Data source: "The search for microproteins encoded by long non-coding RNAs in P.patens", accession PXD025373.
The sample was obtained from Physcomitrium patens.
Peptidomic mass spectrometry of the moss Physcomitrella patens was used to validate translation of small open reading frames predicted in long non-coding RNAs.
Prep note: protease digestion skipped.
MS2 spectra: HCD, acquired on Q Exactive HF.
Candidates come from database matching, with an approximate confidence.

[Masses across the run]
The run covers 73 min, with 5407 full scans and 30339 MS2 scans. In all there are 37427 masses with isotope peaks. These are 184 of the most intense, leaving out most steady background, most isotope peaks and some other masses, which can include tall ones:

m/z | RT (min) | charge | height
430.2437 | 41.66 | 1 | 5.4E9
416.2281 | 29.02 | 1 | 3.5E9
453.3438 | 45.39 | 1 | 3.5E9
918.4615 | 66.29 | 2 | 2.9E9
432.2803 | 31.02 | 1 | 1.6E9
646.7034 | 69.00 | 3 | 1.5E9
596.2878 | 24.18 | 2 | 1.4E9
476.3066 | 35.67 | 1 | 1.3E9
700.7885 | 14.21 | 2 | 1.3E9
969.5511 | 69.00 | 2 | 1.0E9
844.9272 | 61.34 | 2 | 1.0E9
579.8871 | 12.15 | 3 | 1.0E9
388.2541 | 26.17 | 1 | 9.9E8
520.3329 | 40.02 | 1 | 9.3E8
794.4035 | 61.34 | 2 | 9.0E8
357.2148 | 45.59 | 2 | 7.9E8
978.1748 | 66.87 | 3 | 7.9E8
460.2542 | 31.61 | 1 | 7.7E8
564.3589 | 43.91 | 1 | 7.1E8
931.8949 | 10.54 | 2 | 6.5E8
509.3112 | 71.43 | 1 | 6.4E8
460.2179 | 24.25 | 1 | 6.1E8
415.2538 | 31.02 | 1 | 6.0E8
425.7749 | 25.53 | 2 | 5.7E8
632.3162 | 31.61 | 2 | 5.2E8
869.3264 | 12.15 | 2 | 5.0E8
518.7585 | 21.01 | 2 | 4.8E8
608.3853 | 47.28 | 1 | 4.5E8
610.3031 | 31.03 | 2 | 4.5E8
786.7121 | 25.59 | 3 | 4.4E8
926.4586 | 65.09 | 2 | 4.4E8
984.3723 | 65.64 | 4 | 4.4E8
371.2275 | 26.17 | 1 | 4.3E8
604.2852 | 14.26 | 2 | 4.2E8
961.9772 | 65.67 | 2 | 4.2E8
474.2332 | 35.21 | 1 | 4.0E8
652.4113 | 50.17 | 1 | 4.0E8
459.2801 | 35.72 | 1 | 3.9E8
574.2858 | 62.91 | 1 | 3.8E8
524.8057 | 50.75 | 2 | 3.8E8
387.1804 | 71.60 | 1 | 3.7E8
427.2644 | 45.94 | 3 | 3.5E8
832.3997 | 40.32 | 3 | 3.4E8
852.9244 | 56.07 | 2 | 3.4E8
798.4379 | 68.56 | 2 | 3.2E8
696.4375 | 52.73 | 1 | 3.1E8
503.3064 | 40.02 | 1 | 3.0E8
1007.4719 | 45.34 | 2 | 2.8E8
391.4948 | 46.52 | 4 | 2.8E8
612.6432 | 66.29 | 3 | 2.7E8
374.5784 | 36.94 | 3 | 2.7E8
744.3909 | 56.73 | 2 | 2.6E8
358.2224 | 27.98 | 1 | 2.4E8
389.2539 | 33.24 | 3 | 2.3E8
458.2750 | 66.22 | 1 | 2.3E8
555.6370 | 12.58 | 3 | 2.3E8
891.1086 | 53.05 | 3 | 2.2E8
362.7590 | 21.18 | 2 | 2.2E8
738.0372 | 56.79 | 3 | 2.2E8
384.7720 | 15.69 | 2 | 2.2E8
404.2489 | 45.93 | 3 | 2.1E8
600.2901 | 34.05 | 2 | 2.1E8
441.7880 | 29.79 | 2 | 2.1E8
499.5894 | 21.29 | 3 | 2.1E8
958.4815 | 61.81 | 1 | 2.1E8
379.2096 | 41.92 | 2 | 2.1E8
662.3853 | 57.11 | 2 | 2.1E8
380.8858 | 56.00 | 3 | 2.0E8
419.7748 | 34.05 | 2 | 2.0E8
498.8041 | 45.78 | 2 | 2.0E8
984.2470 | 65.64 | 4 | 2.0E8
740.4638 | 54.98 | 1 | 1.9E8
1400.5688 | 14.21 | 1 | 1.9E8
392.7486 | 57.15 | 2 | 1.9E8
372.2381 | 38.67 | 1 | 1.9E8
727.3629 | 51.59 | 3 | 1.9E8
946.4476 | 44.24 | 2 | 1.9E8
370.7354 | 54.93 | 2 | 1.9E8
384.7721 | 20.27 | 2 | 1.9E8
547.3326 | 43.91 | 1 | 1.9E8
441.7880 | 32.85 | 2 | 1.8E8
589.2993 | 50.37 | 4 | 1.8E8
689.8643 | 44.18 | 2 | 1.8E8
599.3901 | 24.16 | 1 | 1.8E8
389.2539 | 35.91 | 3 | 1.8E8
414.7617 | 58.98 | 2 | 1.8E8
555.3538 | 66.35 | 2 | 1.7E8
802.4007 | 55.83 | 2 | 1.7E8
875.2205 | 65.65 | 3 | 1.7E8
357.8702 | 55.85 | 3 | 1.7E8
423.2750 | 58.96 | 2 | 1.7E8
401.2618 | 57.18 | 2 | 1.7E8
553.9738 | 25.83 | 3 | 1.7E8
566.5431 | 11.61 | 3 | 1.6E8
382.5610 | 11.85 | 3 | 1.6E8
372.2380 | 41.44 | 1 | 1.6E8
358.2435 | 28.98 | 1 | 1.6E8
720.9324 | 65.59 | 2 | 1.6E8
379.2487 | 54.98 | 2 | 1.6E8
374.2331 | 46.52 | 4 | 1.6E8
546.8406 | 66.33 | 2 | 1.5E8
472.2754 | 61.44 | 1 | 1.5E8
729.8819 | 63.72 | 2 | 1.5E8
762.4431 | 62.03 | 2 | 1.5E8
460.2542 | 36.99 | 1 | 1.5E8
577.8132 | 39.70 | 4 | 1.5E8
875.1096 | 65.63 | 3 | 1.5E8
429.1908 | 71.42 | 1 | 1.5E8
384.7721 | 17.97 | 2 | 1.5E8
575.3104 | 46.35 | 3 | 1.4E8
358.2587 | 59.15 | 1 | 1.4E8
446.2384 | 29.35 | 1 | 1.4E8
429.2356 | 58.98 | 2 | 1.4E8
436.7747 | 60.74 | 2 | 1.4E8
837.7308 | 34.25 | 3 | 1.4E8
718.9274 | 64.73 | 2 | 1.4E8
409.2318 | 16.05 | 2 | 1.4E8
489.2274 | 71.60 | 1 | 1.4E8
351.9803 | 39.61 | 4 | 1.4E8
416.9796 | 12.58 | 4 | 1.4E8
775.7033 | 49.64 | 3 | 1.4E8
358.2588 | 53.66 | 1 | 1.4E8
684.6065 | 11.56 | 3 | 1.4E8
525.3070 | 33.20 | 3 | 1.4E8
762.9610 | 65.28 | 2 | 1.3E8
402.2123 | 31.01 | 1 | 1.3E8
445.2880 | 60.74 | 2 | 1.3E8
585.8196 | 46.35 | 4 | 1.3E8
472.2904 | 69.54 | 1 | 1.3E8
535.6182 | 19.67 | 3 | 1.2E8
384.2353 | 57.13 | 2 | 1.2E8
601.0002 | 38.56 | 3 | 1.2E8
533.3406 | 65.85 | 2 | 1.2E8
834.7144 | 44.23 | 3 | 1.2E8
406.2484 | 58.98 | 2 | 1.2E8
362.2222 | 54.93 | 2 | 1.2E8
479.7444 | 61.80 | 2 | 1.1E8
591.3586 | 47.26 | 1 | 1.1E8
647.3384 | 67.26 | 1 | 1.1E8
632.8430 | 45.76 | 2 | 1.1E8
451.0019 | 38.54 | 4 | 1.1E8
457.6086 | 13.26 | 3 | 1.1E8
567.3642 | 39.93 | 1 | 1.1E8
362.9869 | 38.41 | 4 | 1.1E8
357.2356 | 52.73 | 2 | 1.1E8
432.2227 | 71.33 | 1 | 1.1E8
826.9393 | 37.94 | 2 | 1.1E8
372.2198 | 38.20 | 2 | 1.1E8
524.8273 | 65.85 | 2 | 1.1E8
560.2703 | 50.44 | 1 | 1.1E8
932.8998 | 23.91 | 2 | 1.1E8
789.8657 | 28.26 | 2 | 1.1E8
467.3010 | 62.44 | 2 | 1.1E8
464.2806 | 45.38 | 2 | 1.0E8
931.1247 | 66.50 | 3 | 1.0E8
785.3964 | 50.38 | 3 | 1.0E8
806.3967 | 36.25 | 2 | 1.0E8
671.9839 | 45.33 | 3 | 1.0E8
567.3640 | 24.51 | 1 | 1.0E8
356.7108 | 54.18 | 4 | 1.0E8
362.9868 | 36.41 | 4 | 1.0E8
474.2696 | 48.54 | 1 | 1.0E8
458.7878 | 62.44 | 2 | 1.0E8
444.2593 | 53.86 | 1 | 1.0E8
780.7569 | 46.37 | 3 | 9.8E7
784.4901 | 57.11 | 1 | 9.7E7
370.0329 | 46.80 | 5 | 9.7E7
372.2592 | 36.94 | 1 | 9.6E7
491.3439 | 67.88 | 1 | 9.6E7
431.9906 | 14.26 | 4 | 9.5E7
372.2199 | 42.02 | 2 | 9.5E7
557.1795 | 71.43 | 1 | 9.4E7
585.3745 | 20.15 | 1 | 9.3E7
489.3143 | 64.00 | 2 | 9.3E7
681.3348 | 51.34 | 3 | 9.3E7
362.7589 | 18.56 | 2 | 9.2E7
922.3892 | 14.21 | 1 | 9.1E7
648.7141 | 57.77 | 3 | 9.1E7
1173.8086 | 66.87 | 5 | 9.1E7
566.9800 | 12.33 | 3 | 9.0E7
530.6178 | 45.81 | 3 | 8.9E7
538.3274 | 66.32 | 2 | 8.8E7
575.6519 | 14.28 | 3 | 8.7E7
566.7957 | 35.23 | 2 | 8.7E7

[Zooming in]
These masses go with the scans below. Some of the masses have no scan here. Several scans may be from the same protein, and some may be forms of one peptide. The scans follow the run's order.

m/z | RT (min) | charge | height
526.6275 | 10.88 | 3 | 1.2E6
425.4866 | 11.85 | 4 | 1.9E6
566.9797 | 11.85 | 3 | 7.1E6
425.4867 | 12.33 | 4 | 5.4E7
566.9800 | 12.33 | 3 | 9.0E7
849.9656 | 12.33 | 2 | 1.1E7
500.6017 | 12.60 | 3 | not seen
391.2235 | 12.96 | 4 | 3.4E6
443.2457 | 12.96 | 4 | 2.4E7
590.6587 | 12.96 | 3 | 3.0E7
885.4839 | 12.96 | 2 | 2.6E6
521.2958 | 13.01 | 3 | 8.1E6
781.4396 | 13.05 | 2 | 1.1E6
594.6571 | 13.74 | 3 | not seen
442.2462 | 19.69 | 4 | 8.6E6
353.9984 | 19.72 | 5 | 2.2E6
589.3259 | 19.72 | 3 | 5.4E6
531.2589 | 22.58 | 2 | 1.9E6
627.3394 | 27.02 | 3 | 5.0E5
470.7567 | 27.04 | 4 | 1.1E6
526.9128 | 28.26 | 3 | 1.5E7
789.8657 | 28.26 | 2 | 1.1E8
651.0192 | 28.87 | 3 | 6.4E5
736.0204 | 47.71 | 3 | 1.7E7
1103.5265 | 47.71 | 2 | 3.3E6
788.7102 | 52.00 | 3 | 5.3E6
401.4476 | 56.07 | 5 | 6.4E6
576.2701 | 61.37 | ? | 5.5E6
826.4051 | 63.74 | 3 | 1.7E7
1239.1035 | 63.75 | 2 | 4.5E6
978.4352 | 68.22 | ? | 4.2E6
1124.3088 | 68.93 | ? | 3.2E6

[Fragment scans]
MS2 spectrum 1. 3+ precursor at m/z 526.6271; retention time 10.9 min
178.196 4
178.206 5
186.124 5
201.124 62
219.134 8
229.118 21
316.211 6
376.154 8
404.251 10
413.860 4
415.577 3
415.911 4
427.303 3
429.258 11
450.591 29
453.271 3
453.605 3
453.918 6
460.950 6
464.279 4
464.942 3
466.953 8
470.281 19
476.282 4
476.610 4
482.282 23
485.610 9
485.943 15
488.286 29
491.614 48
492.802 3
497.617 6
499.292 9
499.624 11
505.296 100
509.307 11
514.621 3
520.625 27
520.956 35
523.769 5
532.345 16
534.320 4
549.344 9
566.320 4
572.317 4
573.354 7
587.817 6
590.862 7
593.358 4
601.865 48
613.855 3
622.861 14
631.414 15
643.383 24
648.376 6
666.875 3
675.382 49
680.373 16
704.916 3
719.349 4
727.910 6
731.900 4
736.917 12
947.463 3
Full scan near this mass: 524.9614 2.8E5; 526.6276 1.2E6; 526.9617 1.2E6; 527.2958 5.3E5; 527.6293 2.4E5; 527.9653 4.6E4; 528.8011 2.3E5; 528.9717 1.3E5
Proposed peptides: {"DLM[+15.9949]GKGNSKVKGKIS": "99%"}
Source protein: Uncharacterized protein (LOC112272658, A0A2K1IX92)
Explained peaks:
ion	m/z
int GK	186.124
a2	201.124
y2	219.134
b2	229.118
y6++	316.211
b3	376.154
y4	404.251
int KGKI	427.303
y13+++	450.591
y14+++	488.286
p-CH4SO+++	505.296
y10++	509.307
p-H2O+++	520.625
p-NH3+++	520.956
b10++	523.769
y5	532.345
y11++	573.354
b11++	587.817
y12++	601.865
y6	631.414
y13-CH4SO++	643.383
y13-NH3++	666.875
y13++	675.382
b13++	680.373
b14-H2O++	727.910
b14++	736.917
b9	947.463

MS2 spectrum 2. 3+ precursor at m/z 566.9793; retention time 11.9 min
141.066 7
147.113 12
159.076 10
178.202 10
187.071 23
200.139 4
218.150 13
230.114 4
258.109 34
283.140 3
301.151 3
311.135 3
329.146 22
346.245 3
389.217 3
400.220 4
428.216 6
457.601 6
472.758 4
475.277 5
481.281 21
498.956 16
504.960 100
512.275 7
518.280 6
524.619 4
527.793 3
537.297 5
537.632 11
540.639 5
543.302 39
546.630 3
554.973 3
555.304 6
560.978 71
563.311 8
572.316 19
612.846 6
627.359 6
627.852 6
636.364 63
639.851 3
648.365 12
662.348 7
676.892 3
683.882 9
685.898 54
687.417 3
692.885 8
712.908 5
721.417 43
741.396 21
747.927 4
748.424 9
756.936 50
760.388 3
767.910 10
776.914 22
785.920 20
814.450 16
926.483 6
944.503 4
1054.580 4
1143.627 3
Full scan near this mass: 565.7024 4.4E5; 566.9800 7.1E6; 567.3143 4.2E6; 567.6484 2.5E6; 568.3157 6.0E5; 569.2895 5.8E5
Proposed peptides: {"ADAAVKNARDNLNKAK": "99%"}
Source protein: Uncharacterized protein (LOC112272658, A0A2K1IX92)
Explained peaks:
ion	m/z
y1	147.113
a2	159.076
b2	187.071
y2-H2O	200.139
y2	218.150
a3	230.114
b3	258.109
a4	301.151
b4-H2O	311.135
b4	329.146
y3	346.245
a5	400.220
b5	428.216
y13+++	481.281
y14+++	504.960
y15+++	543.302
p-H2O+++	560.978
y10-H2O++	563.311
y10++	572.316
y11-H2O++	627.359
y11-NH3++	627.852
y11++	636.364
y12-H2O++	676.892
y12++	685.898
y6	687.417
y13-NH3++	712.908
y13++	721.417
b8	741.396
y14-H2O++	747.927
y14-NH3++	748.424
y14++	756.936
b15-H2O++	767.910
b15++	776.914
y15++	814.450
y10	1143.627

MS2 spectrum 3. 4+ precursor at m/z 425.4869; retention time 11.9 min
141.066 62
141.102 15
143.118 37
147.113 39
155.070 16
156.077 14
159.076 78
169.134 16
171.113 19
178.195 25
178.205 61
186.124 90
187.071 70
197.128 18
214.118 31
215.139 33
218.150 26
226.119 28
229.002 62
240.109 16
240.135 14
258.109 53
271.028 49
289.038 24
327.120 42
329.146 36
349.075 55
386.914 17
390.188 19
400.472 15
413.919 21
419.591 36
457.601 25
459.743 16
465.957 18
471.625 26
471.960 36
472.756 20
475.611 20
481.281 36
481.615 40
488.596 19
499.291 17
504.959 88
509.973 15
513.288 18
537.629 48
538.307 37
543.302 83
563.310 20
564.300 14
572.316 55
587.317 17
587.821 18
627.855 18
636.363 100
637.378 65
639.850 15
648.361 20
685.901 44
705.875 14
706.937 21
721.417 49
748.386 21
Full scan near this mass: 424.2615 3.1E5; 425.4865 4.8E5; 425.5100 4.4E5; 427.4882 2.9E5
The same neutral mass as scan 2, at another charge and at about the same time. Recurring here: scan 2's y2, y10++, y11++, y12++, y13++, y13+++, y14+++ and y15+++.
Proposed peptides: {"ADAAVKNARDNLNKAK": "99%"}
Source protein: Uncharacterized protein (LOC112272658, A0A2K1IX92)
Explained peaks:
ion	m/z
y1	147.113
a2	159.076
b2	187.071
y2	218.150
b3	258.109
b4	329.146
y12+++	457.601
y13+++	481.281
y13+++ 13C	481.615
y14+++	504.959
y15+++	543.302
y10-H2O++	563.310
y10++	572.316
y11-NH3++	627.855
y11++	636.363
y12++	685.901
y13++	721.417

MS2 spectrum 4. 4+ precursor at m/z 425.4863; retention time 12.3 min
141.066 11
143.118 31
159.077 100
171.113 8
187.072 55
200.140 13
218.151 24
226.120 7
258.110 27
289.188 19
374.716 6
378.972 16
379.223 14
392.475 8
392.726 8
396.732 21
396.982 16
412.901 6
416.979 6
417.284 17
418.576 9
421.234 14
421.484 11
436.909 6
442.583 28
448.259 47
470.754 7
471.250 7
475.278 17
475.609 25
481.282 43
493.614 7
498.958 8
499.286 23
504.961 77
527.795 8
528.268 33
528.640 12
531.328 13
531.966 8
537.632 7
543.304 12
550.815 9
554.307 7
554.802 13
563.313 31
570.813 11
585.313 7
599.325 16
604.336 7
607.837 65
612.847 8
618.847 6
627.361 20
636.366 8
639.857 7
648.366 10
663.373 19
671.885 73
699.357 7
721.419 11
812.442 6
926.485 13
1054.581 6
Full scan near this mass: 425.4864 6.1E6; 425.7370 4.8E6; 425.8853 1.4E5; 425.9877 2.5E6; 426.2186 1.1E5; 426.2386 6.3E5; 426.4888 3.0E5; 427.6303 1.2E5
Proposed peptides: {"DAAVKNARDNLNKAKA": "99%"}
Source protein: Uncharacterized protein (LOC112272658, A0A2K1IX92)
Explained peaks:
ion	m/z
int AV-CO	143.118
a2	159.077
int AV	171.113
b2	187.072
y2-H2O	200.140
y2	218.151
b3	258.110
y3	289.188
y14++++	378.972
y14++++ 13C	379.223
y15++++	396.732
y15++++ 13C	396.982
y4	417.284
p-NH3++++	421.234
p-NH3++++ 13C	421.484
y12+++	448.259
b9++	471.250
y13+++	481.282
y14+++	504.961
b10++	528.268
y15+++	528.640
y5	531.328
y10++	550.815
y11++	607.837
y12-NH3++	663.373
y12++	671.885
y13++	721.419

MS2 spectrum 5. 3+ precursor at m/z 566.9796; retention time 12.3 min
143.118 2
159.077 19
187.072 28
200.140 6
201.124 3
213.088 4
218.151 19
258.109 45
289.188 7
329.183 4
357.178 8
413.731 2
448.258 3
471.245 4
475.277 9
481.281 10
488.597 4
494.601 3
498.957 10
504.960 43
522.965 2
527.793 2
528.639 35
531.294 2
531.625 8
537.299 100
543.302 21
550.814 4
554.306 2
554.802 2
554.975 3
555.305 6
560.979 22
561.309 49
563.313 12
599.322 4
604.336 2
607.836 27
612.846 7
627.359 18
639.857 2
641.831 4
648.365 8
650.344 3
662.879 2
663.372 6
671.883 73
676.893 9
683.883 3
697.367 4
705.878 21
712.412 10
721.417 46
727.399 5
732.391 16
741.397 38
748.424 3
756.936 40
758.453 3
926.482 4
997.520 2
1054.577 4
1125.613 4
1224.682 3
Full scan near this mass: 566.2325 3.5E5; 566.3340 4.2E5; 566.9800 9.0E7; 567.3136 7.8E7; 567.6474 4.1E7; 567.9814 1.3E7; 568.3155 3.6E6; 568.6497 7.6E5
Same neutral mass as scan 4, in a different charge state and at about the same time. Recurring here: scan 4's y3, y10++, y11++, y12++, y13++, y13+++, y14+++ and y15+++.
Proposed peptides: {"DAAVKNARDNLNKAKA": "99%"}
Source protein: Uncharacterized protein (LOC112272658, A0A2K1IX92)
Explained peaks:
ion	m/z
a2	159.077
b2	187.072
y2-H2O	200.140
y2-NH3	201.124
y2	218.151
b3	258.109
y3	289.188
a4	329.183
b4	357.178
b8++	413.731
b9++	471.245
y13+++	481.281
y14+++	504.960
y15+++	528.639
y10++	550.814
p-H2O+++	560.979
p-NH3+++	561.309
b6	599.322
y11++	607.836
b12++	641.831
y12-H2O++	662.879
y12-NH3++	663.372
y12++	671.883
b13-NH3++	697.367
b13++	705.878
y13-H2O++	712.412
y13++	721.417
b14-H2O++	732.391
b14++	741.397
y14-NH3++	748.424
y14++	756.936
y7	758.453

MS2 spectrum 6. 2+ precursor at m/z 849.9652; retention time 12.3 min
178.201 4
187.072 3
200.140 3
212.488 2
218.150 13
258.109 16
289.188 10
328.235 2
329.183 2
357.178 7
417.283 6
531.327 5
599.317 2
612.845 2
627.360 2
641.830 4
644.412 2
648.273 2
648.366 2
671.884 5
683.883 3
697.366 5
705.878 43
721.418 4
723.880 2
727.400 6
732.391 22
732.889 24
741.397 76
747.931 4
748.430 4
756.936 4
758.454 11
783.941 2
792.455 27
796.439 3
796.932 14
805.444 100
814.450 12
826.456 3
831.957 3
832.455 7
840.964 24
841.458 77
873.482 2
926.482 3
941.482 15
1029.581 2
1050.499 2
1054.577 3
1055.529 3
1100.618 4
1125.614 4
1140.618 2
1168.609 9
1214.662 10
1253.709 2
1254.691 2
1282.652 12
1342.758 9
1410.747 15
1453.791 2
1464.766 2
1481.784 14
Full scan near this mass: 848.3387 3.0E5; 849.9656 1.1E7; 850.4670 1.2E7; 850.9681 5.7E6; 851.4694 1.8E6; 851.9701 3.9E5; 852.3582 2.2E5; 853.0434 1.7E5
Same neutral mass as scan 4, at another charge and at about the same time. Shared peaks include scan 4's b2, b3, y2, y3, y4, y5, y12++ and y13++.
Proposed peptides: {"DAAVKNARDNLNKAKA": "99%"}
Source protein: Uncharacterized protein (LOC112272658, A0A2K1IX92)
Explained peaks:
ion	m/z
b2	187.072
y2-H2O	200.140
y2	218.150
b3	258.109
y3	289.188
int KAK	328.235
a4	329.183
b4	357.178
y4	417.283
y5	531.327
b6	599.317
b12++	641.830
y6	644.412
y12++	671.884
b13-NH3++	697.366
b13++	705.878
y13++	721.418
b14-H2O++	732.391
b14-NH3++	732.889
b14++	741.397
y14-H2O++	747.931
y14-H2O++ 13C	748.430
y14++	756.936
y7	758.454
y15-NH3++	783.941
y15++	792.455
b15-H2O++	796.439
b15-NH3++	796.932
b15++	805.444
b8	826.456
p-H2O++	840.964
p-NH3++	841.458
y8	873.482
b9	941.482
y9	1029.581
b10	1055.529
y10	1100.618
a11	1140.618
b11	1168.609
y11	1214.662
b12	1282.652
y12	1342.758
b13	1410.747
a14	1453.791
b14-NH3	1464.766
b14	1481.784

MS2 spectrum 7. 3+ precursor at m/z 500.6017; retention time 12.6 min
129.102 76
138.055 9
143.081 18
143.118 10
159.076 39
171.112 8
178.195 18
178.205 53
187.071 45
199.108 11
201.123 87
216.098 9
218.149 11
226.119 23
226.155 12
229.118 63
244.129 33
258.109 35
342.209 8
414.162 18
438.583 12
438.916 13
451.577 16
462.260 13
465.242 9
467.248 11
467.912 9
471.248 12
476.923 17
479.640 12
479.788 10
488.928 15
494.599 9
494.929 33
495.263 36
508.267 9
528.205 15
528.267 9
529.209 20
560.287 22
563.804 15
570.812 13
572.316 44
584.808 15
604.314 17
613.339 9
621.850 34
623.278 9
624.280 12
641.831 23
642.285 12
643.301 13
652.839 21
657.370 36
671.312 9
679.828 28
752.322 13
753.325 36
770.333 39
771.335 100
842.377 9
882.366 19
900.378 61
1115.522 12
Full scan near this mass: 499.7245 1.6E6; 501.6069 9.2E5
Relative to scan 6, the neutral mass is about 199.13 Da lighter. Shared peaks include scan 6's b2, b3, b12++ and y2. Shifted by that mass, divided by the ion's charge: scan 6's y12++ to 572.316 (y10++ here), y13++ to 621.850 (y11++ here), y14++ to 657.370 (y12++ here).
Proposed peptides: {"DAAVKNARDNLNKA": "99%"}
Source protein: Uncharacterized protein (LOC112272658, A0A2K1IX92)
Explained peaks:
ion	m/z
a2	159.076
b2	187.071
y2-NH3	201.123
y2	218.149
b3	258.109
y12+++	438.583
y12+++ 13C	438.916
y13+++	462.260
b9++	471.248
p-H2O+++	494.599
p-NH3+++	494.929
p-NH3+++ 13C	495.263
y9++	508.267
b10++	528.267
y10-NH3++	563.804
y10++	572.316
b11++	584.808
y11-NH3++	613.339
y11++	621.850
b12++	641.831
y12++	657.370

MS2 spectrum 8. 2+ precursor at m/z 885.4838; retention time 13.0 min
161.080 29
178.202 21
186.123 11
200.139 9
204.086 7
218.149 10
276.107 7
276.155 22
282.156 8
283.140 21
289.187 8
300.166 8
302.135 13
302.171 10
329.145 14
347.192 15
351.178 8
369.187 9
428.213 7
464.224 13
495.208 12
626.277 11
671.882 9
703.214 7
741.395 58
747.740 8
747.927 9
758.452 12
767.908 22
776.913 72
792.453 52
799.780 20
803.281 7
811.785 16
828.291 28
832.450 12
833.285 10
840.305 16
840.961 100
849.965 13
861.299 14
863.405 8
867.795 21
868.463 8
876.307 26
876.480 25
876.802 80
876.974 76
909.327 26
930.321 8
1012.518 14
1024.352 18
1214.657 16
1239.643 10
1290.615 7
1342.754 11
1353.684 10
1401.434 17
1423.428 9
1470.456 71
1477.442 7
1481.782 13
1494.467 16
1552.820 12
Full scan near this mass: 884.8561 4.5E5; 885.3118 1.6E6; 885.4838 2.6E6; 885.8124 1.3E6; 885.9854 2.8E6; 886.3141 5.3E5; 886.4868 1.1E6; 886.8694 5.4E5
Against scan 3, the neutral mass is about 71.03 Da heavier. Shared peaks include scan 3's b4. Moved by the same mass, divided by the ion's charge: that scan's y1 to 218.149 (y2 here), y2 to 289.187 (y3 here), y11++ to 671.882 (y12++ here).
Proposed peptides: {"ADAAVKNARDNLNKAKA": "99%"}
Source protein: Uncharacterized protein (LOC112272658, A0A2K1IX92)
Explained peaks:
ion	m/z
y2-H2O	200.139
y2	218.149
y3	289.187
b4	329.145
b5	428.213
y12++	671.882
b8	741.395
y14-H2O++	747.927
y7	758.452
b15-H2O++	767.908
b15++	776.913
y15++	792.453
b16-NH3++	832.450
b16++	840.961
y16++	849.965
p-H2O++	876.480
p-NH3++	876.974
b10	1012.518
y11	1214.657
b12	1239.643
y12	1342.754
b13	1353.684
b14	1481.782
b15	1552.820

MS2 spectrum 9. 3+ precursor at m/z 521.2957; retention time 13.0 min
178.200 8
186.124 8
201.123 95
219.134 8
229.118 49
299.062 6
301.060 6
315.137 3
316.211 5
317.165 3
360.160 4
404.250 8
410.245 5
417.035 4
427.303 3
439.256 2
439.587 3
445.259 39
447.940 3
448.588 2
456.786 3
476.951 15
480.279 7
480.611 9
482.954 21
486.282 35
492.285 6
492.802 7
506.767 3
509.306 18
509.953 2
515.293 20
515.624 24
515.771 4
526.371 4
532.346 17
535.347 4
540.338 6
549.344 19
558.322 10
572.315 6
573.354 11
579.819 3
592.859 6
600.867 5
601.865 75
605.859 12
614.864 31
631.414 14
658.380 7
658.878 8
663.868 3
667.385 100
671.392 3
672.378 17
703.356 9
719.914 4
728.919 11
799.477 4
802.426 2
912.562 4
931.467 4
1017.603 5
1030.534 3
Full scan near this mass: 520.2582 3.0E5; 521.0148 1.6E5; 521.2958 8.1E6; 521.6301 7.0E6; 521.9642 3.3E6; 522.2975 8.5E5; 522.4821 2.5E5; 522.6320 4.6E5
Against scan 1, the neutral mass is about 15.99 Da lighter. The peaks in common include scan 1's y2, y4, y5, y6, y6++, y10++, y11++ and y12++. Moved by the same mass, divided by the ion's charge: scan 1's b3 to 360.160, b9 to 931.467, b10++ to 515.771, b11++ to 579.819, b13++ to 672.378.
Proposed peptides: {"DLMGKGNSKVKGKIS": "99%"}
Source protein: Uncharacterized protein (LOC112272658, A0A2K1IX92)
Explained peaks:
ion	m/z
int GK	186.124
a2	201.123
y2	219.134
b2	229.118
y6++	316.211
int MGK	317.165
b3	360.160
y4	404.250
int KGKI	427.303
y13+++	445.259
y14+++	482.954
b10-H2O++	506.767
y10++	509.306
p-H2O+++	515.293
p-NH3+++	515.624
b10++	515.771
y5	532.346
y11++	573.354
b11++	579.819
y12-H2O++	592.859
y12++	601.865
y6	631.414
y13-H2O++	658.380
y13-NH3++	658.878
b13-NH3++	663.868
y13++	667.385
b13++	672.378
b14-H2O++	719.914
b14++	728.919
b9	931.467
y10	1017.603
b10	1030.534

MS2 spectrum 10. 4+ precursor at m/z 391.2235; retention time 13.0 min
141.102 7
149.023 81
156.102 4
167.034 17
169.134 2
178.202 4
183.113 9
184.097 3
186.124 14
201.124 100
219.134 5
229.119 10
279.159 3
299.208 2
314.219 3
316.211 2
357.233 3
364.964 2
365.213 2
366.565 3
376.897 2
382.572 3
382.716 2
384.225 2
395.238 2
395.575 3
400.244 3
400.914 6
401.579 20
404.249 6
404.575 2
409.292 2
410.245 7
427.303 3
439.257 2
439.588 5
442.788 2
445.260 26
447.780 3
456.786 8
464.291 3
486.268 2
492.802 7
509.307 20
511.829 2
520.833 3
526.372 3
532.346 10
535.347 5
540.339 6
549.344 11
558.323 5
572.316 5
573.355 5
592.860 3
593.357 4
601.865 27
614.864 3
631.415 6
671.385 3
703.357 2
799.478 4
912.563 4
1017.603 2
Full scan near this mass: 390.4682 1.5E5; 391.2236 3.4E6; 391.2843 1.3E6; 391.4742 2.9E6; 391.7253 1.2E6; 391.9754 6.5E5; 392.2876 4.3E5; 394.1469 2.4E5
Same neutral mass as scan 9, in a different charge state and at about the same time. The peaks in common include scan 9's y5, y6, y6++, y10, y10++, y11++, y12++ and y13+++.
Proposed peptides: {"DLMGKGNSKVKGKIS": "99%"}
Source protein: Uncharacterized protein (LOC112272658, A0A2K1IX92)
Explained peaks:
ion	m/z
int GK	186.124
a2	201.124
y2	219.134
b2	229.119
int GKI	299.208
int KGK	314.219
y6++	316.211
y11+++	382.572
y12+++	401.579
y4	404.249
int KGKI	427.303
y13+++	445.260
y10++	509.307
y5	532.346
y11++	573.355
y12-H2O++	592.860
y12-NH3++	593.357
y12++	601.865
y6	631.415
y10	1017.603

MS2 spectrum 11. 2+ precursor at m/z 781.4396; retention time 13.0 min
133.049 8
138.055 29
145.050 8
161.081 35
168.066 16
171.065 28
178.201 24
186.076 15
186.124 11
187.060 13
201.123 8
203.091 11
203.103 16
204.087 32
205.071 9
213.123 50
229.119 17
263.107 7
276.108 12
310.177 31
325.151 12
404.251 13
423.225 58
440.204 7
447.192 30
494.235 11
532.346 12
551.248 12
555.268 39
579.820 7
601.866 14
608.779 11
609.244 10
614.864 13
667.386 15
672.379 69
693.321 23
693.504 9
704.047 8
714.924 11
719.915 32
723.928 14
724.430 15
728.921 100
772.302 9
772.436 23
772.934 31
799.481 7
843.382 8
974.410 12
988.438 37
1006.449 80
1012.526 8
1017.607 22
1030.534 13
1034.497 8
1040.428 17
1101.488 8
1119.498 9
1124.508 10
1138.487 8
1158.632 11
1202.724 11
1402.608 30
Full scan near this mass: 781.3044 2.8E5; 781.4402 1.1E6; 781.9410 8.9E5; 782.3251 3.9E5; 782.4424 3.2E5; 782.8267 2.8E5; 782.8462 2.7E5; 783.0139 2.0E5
The same neutral mass as scan 10, in a different charge state and at about the same time. Recurring here: scan 10's b2, y4, y5, y10 and y12++.
Proposed peptides: {"DLMGKGNSKVKGKIS": "99%"}
Source protein: Uncharacterized protein (LOC112272658, A0A2K1IX92)
Explained peaks:
ion	m/z
a2	201.123
b2	229.119
y4	404.251
y5	532.346
b11++	579.820
y12++	601.866
y13++	667.386
b13++	672.379
y14-H2O++	714.924
b14-H2O++	719.915
y14++	723.928
y14++ 13C	724.430
b14++	728.921
p-H2O++	772.436
p-NH3++	772.934
b10-H2O	1012.526
y10	1017.607
b10	1030.534
b11	1158.632
y12	1202.724

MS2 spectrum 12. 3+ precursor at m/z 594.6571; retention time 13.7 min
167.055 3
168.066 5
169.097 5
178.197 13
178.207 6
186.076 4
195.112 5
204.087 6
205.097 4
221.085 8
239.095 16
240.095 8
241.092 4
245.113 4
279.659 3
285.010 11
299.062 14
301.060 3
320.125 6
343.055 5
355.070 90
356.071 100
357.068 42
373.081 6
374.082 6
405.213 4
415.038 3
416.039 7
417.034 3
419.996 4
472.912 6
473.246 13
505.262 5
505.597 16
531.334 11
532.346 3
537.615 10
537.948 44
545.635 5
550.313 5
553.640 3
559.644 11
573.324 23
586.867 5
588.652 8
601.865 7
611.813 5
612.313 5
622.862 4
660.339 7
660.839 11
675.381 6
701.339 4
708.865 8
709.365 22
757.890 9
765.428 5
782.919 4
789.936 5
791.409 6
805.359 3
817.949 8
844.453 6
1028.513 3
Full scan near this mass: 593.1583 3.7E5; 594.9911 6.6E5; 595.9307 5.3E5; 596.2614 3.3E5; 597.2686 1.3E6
Compared with scan 1, the neutral mass is about 204.09 Da heavier. Shared peaks include that scan's y5, y12++ and y13++.
Proposed peptides: {"FGDLM[+15.9949]GKGNSKVKGKIS": "90%"}
Source protein: Uncharacterized protein (LOC112272658, A0A2K1IX92)
Explained peaks:
ion	m/z
b2	205.097
b3	320.125
y5	532.346
y16+++	545.635
p-CH4SO+++	573.324
p-H2O+++	588.652
y12++	601.865
y13++	675.381
b14-H2O++	709.365
b8-NH3	805.359
y16++	817.949

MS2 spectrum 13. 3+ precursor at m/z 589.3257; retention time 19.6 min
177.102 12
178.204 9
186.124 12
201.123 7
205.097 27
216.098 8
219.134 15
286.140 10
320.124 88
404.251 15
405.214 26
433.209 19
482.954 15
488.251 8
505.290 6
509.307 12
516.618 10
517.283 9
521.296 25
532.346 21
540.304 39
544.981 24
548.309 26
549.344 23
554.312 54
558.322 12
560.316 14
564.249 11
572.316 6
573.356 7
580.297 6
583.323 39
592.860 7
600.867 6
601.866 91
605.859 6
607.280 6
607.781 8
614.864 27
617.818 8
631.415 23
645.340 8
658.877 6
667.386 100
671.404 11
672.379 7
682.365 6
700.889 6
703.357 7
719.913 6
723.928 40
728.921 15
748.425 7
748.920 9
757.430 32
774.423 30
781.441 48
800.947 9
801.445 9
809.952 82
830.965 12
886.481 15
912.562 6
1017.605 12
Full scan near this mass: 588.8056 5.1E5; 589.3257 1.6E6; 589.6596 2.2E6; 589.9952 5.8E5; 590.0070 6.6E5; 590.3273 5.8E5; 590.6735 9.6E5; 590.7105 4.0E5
Relative to scan 12, this peptide measures about 15.99 Da lighter. The peaks in common include scan 12's b2, b3, y5 and y12++. Shifted by that mass, divided by the ion's charge: scan 12's y13++ to 667.386, y16++ to 809.952, y16+++ to 540.304.
Proposed peptides: {"FGDLMGKGNSKVKGKIS": "99%"}
Source protein: Uncharacterized protein (LOC112272658, A0A2K1IX92)
Explained peaks:
ion	m/z
a2	177.102
int GK	186.124
y2-H2O	201.123
b2	205.097
y2	219.134
int GDL	286.140
b3	320.124
y4	404.251
a4	405.214
b4	433.209
y14+++	482.954
y10++	509.307
y15+++	521.296
y5	532.346
y16+++	540.304
b5	564.249
y11++	573.356
p-H2O+++	583.323
y12-H2O++	592.860
y12++	601.866
b12++	617.818
y6	631.415
y13-NH3++	658.877
y13++	667.386
y14++	723.928
b15++	774.423
y15++	781.441
y16-H2O++	800.947
y16-NH3++	801.445
y16++	809.952
b16++	830.965
y10	1017.605

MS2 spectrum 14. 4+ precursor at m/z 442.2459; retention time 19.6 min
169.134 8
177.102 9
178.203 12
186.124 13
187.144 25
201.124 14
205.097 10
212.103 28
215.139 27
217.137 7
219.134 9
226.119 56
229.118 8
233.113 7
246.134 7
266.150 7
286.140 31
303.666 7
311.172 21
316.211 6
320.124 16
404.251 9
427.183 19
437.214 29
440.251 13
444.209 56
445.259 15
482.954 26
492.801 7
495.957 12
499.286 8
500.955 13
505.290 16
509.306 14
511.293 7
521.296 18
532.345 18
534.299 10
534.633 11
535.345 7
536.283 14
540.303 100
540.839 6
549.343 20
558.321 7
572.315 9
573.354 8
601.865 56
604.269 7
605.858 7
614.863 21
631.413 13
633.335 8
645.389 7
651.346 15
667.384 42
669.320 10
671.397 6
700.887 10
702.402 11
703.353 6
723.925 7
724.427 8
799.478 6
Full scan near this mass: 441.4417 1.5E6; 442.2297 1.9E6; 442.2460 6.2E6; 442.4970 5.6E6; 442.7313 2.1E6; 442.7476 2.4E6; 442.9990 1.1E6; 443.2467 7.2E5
Same neutral mass as scan 13, in a different charge state and at about the same time. Recurring here: scan 13's y10++, y11++, y12++, y13++, y14++, y14+++, y15+++ and y16+++.
Proposed peptides: {"FGDLMGKGNSKVKGKIS": "99%"}
Source protein: Uncharacterized protein (LOC112272658, A0A2K1IX92)
Explained peaks:
ion	m/z
a2	177.102
y2-H2O	201.124
b2	205.097
y2	219.134
int GDL	286.140
y6++	316.211
b3	320.124
y4	404.251
y13+++	445.259
y14+++	482.954
y10++	509.306
y15+++	521.296
y5	532.345
y16+++	540.303
y11++	573.354
y12++	601.865
y6	631.413
y13++	667.384
y14++	723.925
y14++ 13C	724.427

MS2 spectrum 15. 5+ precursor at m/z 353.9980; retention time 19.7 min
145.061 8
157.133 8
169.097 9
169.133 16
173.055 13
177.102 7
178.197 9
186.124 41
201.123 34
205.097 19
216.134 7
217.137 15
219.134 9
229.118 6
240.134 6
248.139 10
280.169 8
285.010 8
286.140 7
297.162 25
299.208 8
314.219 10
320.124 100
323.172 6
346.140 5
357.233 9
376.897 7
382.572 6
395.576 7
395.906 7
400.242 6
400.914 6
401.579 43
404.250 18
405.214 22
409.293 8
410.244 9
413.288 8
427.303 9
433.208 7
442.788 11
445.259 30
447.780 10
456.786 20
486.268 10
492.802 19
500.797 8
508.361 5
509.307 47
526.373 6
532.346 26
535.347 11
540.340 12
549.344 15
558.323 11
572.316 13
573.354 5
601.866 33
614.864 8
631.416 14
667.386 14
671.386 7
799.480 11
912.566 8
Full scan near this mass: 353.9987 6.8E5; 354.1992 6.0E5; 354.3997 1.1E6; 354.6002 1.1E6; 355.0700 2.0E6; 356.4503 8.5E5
Same neutral mass as scan 14, in a different charge state and at about the same time. Recurring here: that scan's y4, y5, y6, y10++, y11++, y12++, y13++ and y13+++.
Proposed peptides: {"FGDLMGKGNSKVKGKIS": "99%"}
Source protein: Uncharacterized protein (LOC112272658, A0A2K1IX92)
Explained peaks:
ion	m/z
int GD-CO	145.061
int GD	173.055
a2	177.102
int GK	186.124
y2-H2O	201.123
b2	205.097
int SK	216.134
y2	219.134
int DL	229.118
int GDL	286.140
int GKI	299.208
int KGK	314.219
b3	320.124
y11+++	382.572
y12+++	401.579
y4	404.250
a4	405.214
int KVKG	413.288
int KGKI	427.303
b4	433.208
y13+++	445.259
y10-NH3++	500.797
y10++	509.307
y5	532.346
y11++	573.354
y12++	601.866
y6	631.416
y13++	667.386

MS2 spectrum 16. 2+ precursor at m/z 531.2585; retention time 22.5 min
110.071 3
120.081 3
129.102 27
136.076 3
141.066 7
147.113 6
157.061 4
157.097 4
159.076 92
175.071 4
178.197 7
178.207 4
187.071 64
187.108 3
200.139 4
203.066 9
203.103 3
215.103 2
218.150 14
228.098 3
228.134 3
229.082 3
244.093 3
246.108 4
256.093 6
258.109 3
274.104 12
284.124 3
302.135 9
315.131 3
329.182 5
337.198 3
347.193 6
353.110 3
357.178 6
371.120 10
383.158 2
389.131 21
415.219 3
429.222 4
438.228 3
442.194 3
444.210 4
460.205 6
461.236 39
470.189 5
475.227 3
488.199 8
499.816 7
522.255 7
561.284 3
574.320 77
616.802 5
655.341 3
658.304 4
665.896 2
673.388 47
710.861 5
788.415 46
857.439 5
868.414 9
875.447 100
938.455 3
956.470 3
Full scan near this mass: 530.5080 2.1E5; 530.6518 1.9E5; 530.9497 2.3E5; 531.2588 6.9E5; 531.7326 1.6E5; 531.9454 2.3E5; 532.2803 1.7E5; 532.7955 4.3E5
Proposed peptides: {"DASDVINEAK": "99%"}
Source protein: Uncharacterized protein (LOC112272658, A0A2K1IX92)
Explained peaks:
ion	m/z
y1-H2O	129.102
y1	147.113
a2	159.076
int SD-CO	175.071
b2	187.071
int DV-CO	187.108
y2-H2O	200.139
int SD	203.066
int DV	215.103
y2	218.150
int IN	228.134
int NE	244.093
a3	246.108
b3-H2O	256.093
b3	274.104
int SDV-H2O	284.124
int SDV	302.135
int NEA	315.131
y3-H2O	329.182
y6++	337.198
y3	347.193
int INE	357.178
b4-H2O	371.120
b4	389.131
int SDVI	415.219
y8-H2O++	429.222
y8++	438.228
y4-NH3	444.210
a5	460.205
y4	461.236
b5-H2O	470.189
b5	488.199
p-H2O++	522.255
y5	574.320
y6	673.388
y7	788.415
y8-H2O	857.439
y8	875.447

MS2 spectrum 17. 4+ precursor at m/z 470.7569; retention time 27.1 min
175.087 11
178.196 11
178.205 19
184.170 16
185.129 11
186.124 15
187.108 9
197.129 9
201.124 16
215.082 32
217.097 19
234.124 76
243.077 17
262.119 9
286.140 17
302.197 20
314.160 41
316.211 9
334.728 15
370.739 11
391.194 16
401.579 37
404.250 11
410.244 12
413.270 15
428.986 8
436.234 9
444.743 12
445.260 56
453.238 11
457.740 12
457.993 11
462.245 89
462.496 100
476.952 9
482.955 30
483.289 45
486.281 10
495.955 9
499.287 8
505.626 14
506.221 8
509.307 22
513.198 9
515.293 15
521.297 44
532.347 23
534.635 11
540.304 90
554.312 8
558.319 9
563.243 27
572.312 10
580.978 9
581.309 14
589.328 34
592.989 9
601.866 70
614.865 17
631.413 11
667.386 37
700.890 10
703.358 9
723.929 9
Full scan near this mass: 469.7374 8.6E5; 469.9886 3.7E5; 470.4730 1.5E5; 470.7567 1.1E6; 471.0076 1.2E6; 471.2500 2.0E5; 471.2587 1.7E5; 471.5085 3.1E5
Compared with scan 13, the neutral mass is about 114.04 Da heavier. The peaks in common include that scan's y6, y10++, y12++, y13++, y14++, y14+++, y15+++ and y16+++.
Proposed peptides: {"NFGDLMGKGNSKVKGKIS": "99%"}
Source protein: Uncharacterized protein (LOC112272658, A0A2K1IX92)
Explained peaks:
ion	m/z
int GK	186.124
y2-H2O	201.124
a2	234.124
b2	262.119
int GDL	286.140
y6++	316.211
y12+++	401.579
y4	404.250
y13+++	445.260
y14+++	482.955
y14+++ 13C	483.289
y10++	509.307
y15+++	521.297
y5	532.347
y16+++	540.304
y17+++	589.328
y12++	601.866
y6	631.413
y13++	667.386
y14++	723.929

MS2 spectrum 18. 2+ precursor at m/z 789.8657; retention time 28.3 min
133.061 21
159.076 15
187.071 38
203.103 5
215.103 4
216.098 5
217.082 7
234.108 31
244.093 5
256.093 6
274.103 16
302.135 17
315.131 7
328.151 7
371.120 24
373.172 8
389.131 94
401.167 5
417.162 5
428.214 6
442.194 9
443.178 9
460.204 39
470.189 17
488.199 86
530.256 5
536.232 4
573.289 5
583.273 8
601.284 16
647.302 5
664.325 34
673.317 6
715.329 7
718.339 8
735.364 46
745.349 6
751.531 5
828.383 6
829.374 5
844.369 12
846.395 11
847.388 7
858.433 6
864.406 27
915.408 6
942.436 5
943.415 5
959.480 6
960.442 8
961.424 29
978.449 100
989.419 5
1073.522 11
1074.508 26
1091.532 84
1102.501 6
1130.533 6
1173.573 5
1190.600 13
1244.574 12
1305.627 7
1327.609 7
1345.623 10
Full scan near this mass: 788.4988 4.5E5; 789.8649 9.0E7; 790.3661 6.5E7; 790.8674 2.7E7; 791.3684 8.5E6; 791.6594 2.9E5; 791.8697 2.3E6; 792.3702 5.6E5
Compared with scan 16, the neutral mass is about 517.21 Da heavier. Shared peaks include that scan's b2, b3, b4 and b5. Shifted by that mass: scan 16's y1 to 664.325 (y6 here), y2 to 735.364 (y7 here), y3 to 864.406 (y8 here), y4 to 978.449 (y9 here), y5 to 1091.532 (y10 here).
Proposed peptides: {"DASDVINEAKSNTTN": "99%"}
Source protein: Uncharacterized protein (LOC112272658, A0A2K1IX92)
Explained peaks:
ion	m/z
y1	133.061
a2	159.076
b2	187.071
int TT	203.103
int DV	215.103
y2-H2O	216.098
y2-NH3	217.082
y2	234.108
int NE	244.093
b3-H2O	256.093
b3	274.103
int SDV	302.135
int NEA	315.131
b4-H2O	371.120
int ASDV	373.172
b4	389.131
int INEA	428.214
a5	460.204
b5-H2O	470.189
b5	488.199
y5	536.232
a6	573.289
b6-H2O	583.273
b6	601.284
y6-NH3	647.302
y6	664.325
b13++	673.317
b7	715.329
y7-NH3	718.339
y7	735.364
b8	844.369
y8-H2O	846.395
y8	864.406
b9	915.408
y9-H2O	960.442
y9-NH3	961.424
y9	978.449
y10-H2O	1073.522
y10-NH3	1074.508
y10	1091.532
b11	1130.533
y11-NH3	1173.573
y11	1190.600
b12	1244.574
y12	1305.627
b13-H2O	1327.609
b13	1345.623

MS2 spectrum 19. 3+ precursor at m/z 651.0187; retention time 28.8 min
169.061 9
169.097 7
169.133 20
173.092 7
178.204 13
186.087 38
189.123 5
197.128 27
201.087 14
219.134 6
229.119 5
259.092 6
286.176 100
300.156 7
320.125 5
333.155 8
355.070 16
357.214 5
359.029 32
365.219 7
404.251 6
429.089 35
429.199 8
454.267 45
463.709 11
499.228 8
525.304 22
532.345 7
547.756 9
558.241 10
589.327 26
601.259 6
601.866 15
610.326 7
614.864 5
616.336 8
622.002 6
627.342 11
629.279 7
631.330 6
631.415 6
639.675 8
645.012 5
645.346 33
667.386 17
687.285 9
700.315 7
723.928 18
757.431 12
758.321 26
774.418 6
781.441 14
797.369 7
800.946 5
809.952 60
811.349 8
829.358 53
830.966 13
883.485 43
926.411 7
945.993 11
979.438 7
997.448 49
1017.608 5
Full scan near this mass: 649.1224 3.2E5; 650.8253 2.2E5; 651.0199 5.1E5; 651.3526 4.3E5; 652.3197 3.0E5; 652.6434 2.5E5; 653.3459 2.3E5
Against scan 17, the neutral mass is about 71.04 Da heavier. Recurring here: scan 17's y4, y5, y6, y12++, y13++, y14++ and y17+++. Moved by the same mass: scan 17's b2 to 333.155 (b3 here).
Proposed peptides: {"ANFGDLMGKGNSKVKGKIS": "99%"}
Source protein: Uncharacterized protein (LOC112272658, A0A2K1IX92)
Explained peaks:
ion	m/z
b2-NH3	169.061
b2	186.087
y2	219.134
int FGD	320.125
b3	333.155
y4	404.251
y5	532.345
y17+++	589.327
b6-NH3	601.259
y12++	601.866
y18+++	627.342
y6	631.415
p-H2O+++	645.012
p-NH3+++	645.346
y13++	667.386
y14++	723.928
y15++	781.441
y16-H2O++	800.946
y16++	809.952
y17++	883.485
y10	1017.608

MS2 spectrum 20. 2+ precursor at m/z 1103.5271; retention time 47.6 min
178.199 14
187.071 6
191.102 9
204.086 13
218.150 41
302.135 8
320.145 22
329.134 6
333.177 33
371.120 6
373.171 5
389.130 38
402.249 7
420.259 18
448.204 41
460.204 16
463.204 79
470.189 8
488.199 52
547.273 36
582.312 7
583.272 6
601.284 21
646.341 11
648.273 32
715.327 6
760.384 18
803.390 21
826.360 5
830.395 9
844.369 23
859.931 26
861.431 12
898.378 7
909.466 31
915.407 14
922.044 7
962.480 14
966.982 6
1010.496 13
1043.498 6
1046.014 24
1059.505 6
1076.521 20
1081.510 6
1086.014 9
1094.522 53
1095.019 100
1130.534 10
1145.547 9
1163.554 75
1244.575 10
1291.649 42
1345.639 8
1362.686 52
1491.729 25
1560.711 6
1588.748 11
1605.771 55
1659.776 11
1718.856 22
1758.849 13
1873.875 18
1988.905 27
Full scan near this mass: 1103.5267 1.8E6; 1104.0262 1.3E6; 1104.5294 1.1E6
Relative to scan 18, the neutral mass is about 627.32 Da heavier. Shared peaks include scan 18's b4, b5, b6, b7, b8, b9, b11 and b12. Shifted by that mass: scan 18's y1 to 760.384 (y7 here), y2 to 861.431 (y8 here), y5 to 1163.554 (y11 here), y6 to 1291.649 (y12 here), y7 to 1362.686 (y13 here).
Proposed peptides: {"DASDVINEAKSNTTNVVDDAK": "99%"}
Source protein: Uncharacterized protein (LOC112272658, A0A2K1IX92)
Explained peaks:
ion	m/z
b2	187.071
y2	218.150
int SDV	302.135
y3	333.177
b4-H2O	371.120
int ASDV	373.171
b4	389.130
y4	448.204
a5	460.204
b5-H2O	470.189
b5	488.199
y5	547.273
b6-H2O	583.272
b6	601.284
y6	646.341
b7	715.327
y7	760.384
y15++	803.390
b8-H2O	826.360
b16++	830.395
b8	844.369
y16++	859.931
y8	861.431
b9-NH3	898.378
y17++	909.466
b9	915.407
y9	962.480
y18++	966.982
y19++	1010.496
b10	1043.498
y20++	1046.014
y10-NH3	1059.505
y10	1076.521
p-H2O++	1094.522
p-NH3++	1095.019
b11	1130.534
y11-H2O	1145.547
y11	1163.554
b12	1244.575
y12	1291.649
y13	1362.686
y14	1491.729
b15	1560.711
y15-NH3	1588.748
y15	1605.771
b16	1659.776
y16	1718.856
b17	1758.849
b18	1873.875
b19	1988.905

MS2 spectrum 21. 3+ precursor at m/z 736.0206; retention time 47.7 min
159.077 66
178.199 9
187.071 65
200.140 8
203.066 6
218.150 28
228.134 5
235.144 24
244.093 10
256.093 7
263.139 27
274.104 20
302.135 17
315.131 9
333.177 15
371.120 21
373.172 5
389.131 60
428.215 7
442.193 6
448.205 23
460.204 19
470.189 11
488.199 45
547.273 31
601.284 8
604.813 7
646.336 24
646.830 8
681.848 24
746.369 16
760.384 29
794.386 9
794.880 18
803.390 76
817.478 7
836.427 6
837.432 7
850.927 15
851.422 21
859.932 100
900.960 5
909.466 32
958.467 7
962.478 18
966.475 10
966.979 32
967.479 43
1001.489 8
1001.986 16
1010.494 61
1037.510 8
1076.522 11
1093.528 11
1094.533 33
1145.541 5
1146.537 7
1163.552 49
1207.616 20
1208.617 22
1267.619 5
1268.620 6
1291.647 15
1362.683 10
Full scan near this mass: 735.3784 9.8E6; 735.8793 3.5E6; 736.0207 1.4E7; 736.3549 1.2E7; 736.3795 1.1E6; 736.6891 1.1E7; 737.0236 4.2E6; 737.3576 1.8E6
The same neutral mass as scan 20, in a different charge state and at about the same time. Shared peaks include that scan's y11, y12, y13, y15++, y16++, y17++, y18++ and y19++.
Proposed peptides: {"DASDVINEAKSNTTNVVDDAK": "99%"}
Source protein: Uncharacterized protein (LOC112272658, A0A2K1IX92)
Explained peaks:
ion	m/z
a2	159.077
b2	187.071
y2-H2O	200.140
int SD	203.066
y2	218.150
int IN	228.134
int NE	244.093
b3-H2O	256.093
b3	274.104
int SDV	302.135
int NEA	315.131
y3	333.177
b4-H2O	371.120
int ASDV	373.172
b4	389.131
int INEA	428.215
y4	448.205
a5	460.204
b5-H2O	470.189
b5	488.199
y5	547.273
b6	601.284
y6	646.336
y13++	681.848
y14++	746.369
y7	760.384
y15-H2O++	794.386
y15-NH3++	794.880
y15++	803.390
y16-H2O++	850.927
y16-NH3++	851.422
y16++	859.932
y17-NH3++	900.960
y17++	909.466
y18-NH3++	958.467
y9	962.478
y18++	966.979
y18++ 13C	967.479
y19-H2O++	1001.489
y19-NH3++	1001.986
y19++	1010.494
y20-NH3++	1037.510
y10	1076.522
y11-H2O	1145.541
y11-NH3	1146.537
y11	1163.552
y12	1291.647
y13	1362.683

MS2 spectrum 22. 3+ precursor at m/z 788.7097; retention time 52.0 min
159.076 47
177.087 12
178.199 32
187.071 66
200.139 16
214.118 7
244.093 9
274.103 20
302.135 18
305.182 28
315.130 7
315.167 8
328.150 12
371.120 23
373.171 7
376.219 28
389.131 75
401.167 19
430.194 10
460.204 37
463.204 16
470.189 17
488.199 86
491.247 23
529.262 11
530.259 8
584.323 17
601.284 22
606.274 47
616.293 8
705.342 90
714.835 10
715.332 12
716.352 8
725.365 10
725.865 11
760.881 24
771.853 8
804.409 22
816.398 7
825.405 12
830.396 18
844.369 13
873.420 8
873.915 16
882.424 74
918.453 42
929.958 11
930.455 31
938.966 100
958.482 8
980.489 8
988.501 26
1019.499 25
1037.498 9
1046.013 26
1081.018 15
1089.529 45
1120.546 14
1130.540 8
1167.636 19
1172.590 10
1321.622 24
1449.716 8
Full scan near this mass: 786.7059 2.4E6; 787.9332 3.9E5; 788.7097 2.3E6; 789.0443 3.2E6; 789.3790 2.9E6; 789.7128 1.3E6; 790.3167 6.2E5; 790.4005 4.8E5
Compared with scan 21, the neutral mass is about 158.07 Da heavier. Shared peaks include scan 21's b2, b3, b4, b5 and b6. Moved by the same mass: that scan's y2 to 376.219 (y4 here), y3 to 491.247 (y5 here), y4 to 606.274 (y6 here), y5 to 705.342 (y7 here), y6 to 804.409 (y8 here).
Proposed peptides: {"DASDVINEAKSNTTNVVDDAKSA": "99%"}
Source protein: Uncharacterized protein (LOC112272658, A0A2K1IX92)
Explained peaks:
ion	m/z
a2	159.076
y2	177.087
b2	187.071
int AK	200.139
int NV	214.118
int NE	244.093
b3	274.103
int SDV	302.135
y3	305.182
int NEA	315.130
int TNV	315.167
b4-H2O	371.120
int ASDV	373.171
y4	376.219
b4	389.131
int VDDA	401.167
int DDAK	430.194
a5	460.204
b5-H2O	470.189
b5	488.199
y5	491.247
b6	601.284
y6	606.274
y7	705.342
b14-H2O++	714.835
b7	715.332
y14-H2O++	716.352
y14++	725.365
y14++ 13C	725.865
y15++	760.881
b15-H2O++	771.853
y8	804.409
y16-H2O++	816.398
y16++	825.405
b16++	830.396
b8	844.369
y17-H2O++	873.420
y17-NH3++	873.915
y17++	882.424
y9	918.453
y18-H2O++	929.958
y18-NH3++	930.455
y18++	938.966
y19++	988.501
y10	1019.499
y20-NH3++	1037.498
y20++	1046.013
y21-NH3++	1081.018
y21++	1089.529
y11	1120.546
b11	1130.540
y13	1321.622
y14	1449.716

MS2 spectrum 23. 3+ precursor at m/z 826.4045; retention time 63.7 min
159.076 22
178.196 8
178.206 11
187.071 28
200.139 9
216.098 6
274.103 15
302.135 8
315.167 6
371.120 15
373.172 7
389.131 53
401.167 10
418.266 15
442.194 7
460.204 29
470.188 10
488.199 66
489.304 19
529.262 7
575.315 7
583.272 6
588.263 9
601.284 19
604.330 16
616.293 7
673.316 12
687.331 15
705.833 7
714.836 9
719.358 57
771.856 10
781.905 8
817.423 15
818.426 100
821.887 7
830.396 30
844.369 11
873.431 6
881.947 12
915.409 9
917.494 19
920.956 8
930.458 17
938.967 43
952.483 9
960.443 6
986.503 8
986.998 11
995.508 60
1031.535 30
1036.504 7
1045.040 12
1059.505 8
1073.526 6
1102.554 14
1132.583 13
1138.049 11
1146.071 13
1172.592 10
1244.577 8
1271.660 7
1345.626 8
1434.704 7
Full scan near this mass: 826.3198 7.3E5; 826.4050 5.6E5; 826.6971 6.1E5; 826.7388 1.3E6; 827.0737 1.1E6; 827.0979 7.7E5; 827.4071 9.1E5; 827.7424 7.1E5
Compared with scan 22, this peptide measures about 113.08 Da heavier. Shared peaks include scan 22's b2, b3, b4, b5, b6, b8 and b16++. Moved by the same mass: that scan's y3 to 418.266 (y4 here), y4 to 489.304 (y5 here), y5 to 604.330 (y6 here), y6 to 719.358 (y7 here), y7 to 818.426 (y8 here).
Proposed peptides: {"DASDVINEAKSNTTNVVDDAKSAL": "99%"}
Source protein: Uncharacterized protein (LOC112272658, A0A2K1IX92)
Explained peaks:
ion	m/z
a2	159.076
b2	187.071
int AK	200.139
int NT	216.098
b3	274.103
int SDV	302.135
int TNV	315.167
b4-H2O	371.120
int ASDV	373.172
b4	389.131
int VDDA	401.167
y4	418.266
a5	460.204
b5-H2O	470.188
b5	488.199
y5	489.304
b6-H2O	583.272
b6	601.284
y6	604.330
b13++	673.316
b14-H2O++	714.836
y7	719.358
b15-H2O++	771.856
y15++	781.905
y16++	817.423
y8	818.426
b16-NH3++	821.887
b16++	830.396
b8	844.369
y17-NH3++	873.431
y17++	881.947
b9	915.409
y9	917.494
y18-NH3++	930.458
y18++	938.967
y19-H2O++	986.503
y19-NH3++	986.998
y19++	995.508
y10	1031.535
y20++	1045.040
y21++	1102.554
y11	1132.583
b22++	1138.049
y22++	1146.071
y23-H2O++	1172.592
b12	1244.577
b13	1345.626
y14	1434.704

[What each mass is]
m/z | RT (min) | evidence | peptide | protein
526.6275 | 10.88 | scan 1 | DLM[+15.9949]GKGNSKVKGKIS | Uncharacterized protein (A0A2K1IX92)
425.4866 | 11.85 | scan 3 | ADAAVKNARDNLNKAK | Uncharacterized protein (A0A2K1IX92)
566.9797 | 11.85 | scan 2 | ADAAVKNARDNLNKAK | Uncharacterized protein (A0A2K1IX92)
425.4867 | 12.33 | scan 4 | DAAVKNARDNLNKAKA | Uncharacterized protein (A0A2K1IX92)
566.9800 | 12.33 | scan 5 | DAAVKNARDNLNKAKA | Uncharacterized protein (A0A2K1IX92)
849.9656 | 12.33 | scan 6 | DAAVKNARDNLNKAKA | Uncharacterized protein (A0A2K1IX92)
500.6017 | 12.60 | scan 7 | DAAVKNARDNLNKA | Uncharacterized protein (A0A2K1IX92)
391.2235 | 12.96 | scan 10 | DLMGKGNSKVKGKIS | Uncharacterized protein (A0A2K1IX92)
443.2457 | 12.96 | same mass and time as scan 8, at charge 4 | ADAAVKNARDNLNKAKA | Uncharacterized protein (A0A2K1IX92)
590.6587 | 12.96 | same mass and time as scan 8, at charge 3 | ADAAVKNARDNLNKAKA | Uncharacterized protein (A0A2K1IX92)
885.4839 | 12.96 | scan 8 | ADAAVKNARDNLNKAKA | Uncharacterized protein (A0A2K1IX92)
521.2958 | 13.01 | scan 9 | DLMGKGNSKVKGKIS | Uncharacterized protein (A0A2K1IX92)
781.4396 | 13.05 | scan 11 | DLMGKGNSKVKGKIS | Uncharacterized protein (A0A2K1IX92)
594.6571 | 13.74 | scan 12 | FGDLM[+15.9949]GKGNSKVKGKIS | Uncharacterized protein (A0A2K1IX92)
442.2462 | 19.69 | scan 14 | FGDLMGKGNSKVKGKIS | Uncharacterized protein (A0A2K1IX92)
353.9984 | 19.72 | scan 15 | FGDLMGKGNSKVKGKIS | Uncharacterized protein (A0A2K1IX92)
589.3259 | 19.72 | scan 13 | FGDLMGKGNSKVKGKIS | Uncharacterized protein (A0A2K1IX92)
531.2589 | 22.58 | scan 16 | DASDVINEAK | Uncharacterized protein (A0A2K1IX92)
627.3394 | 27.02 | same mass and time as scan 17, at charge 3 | NFGDLMGKGNSKVKGKIS | Uncharacterized protein (A0A2K1IX92)
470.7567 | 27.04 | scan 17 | NFGDLMGKGNSKVKGKIS | Uncharacterized protein (A0A2K1IX92)
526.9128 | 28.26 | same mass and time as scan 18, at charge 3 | DASDVINEAKSNTTN | Uncharacterized protein (A0A2K1IX92)
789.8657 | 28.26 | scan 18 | DASDVINEAKSNTTN | Uncharacterized protein (A0A2K1IX92)
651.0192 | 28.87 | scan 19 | ANFGDLMGKGNSKVKGKIS | Uncharacterized protein (A0A2K1IX92)
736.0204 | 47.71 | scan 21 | DASDVINEAKSNTTNVVDDAK | Uncharacterized protein (A0A2K1IX92)
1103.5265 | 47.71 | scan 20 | DASDVINEAKSNTTNVVDDAK | Uncharacterized protein (A0A2K1IX92)
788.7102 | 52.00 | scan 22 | DASDVINEAKSNTTNVVDDAKSA | Uncharacterized protein (A0A2K1IX92)
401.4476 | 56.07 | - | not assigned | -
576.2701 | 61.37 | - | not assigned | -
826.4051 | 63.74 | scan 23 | DASDVINEAKSNTTNVVDDAKSAL | Uncharacterized protein (A0A2K1IX92)
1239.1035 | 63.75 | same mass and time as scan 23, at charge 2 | DASDVINEAKSNTTNVVDDAKSAL | Uncharacterized protein (A0A2K1IX92)
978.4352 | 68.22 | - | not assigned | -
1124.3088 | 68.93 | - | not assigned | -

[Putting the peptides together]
- Scans 1, 2, 3, 4, 5, 6, 7, 8, 9, 10, 11, 12, 13, 14, 15, 16, 17, 18, 19, 20, 21, 22 and 23: 13 peptides of Uncharacterized protein (LOC112272658, A0A2K1IX92). These scans cover residues 153-187 and 201-224 of its 278 residues.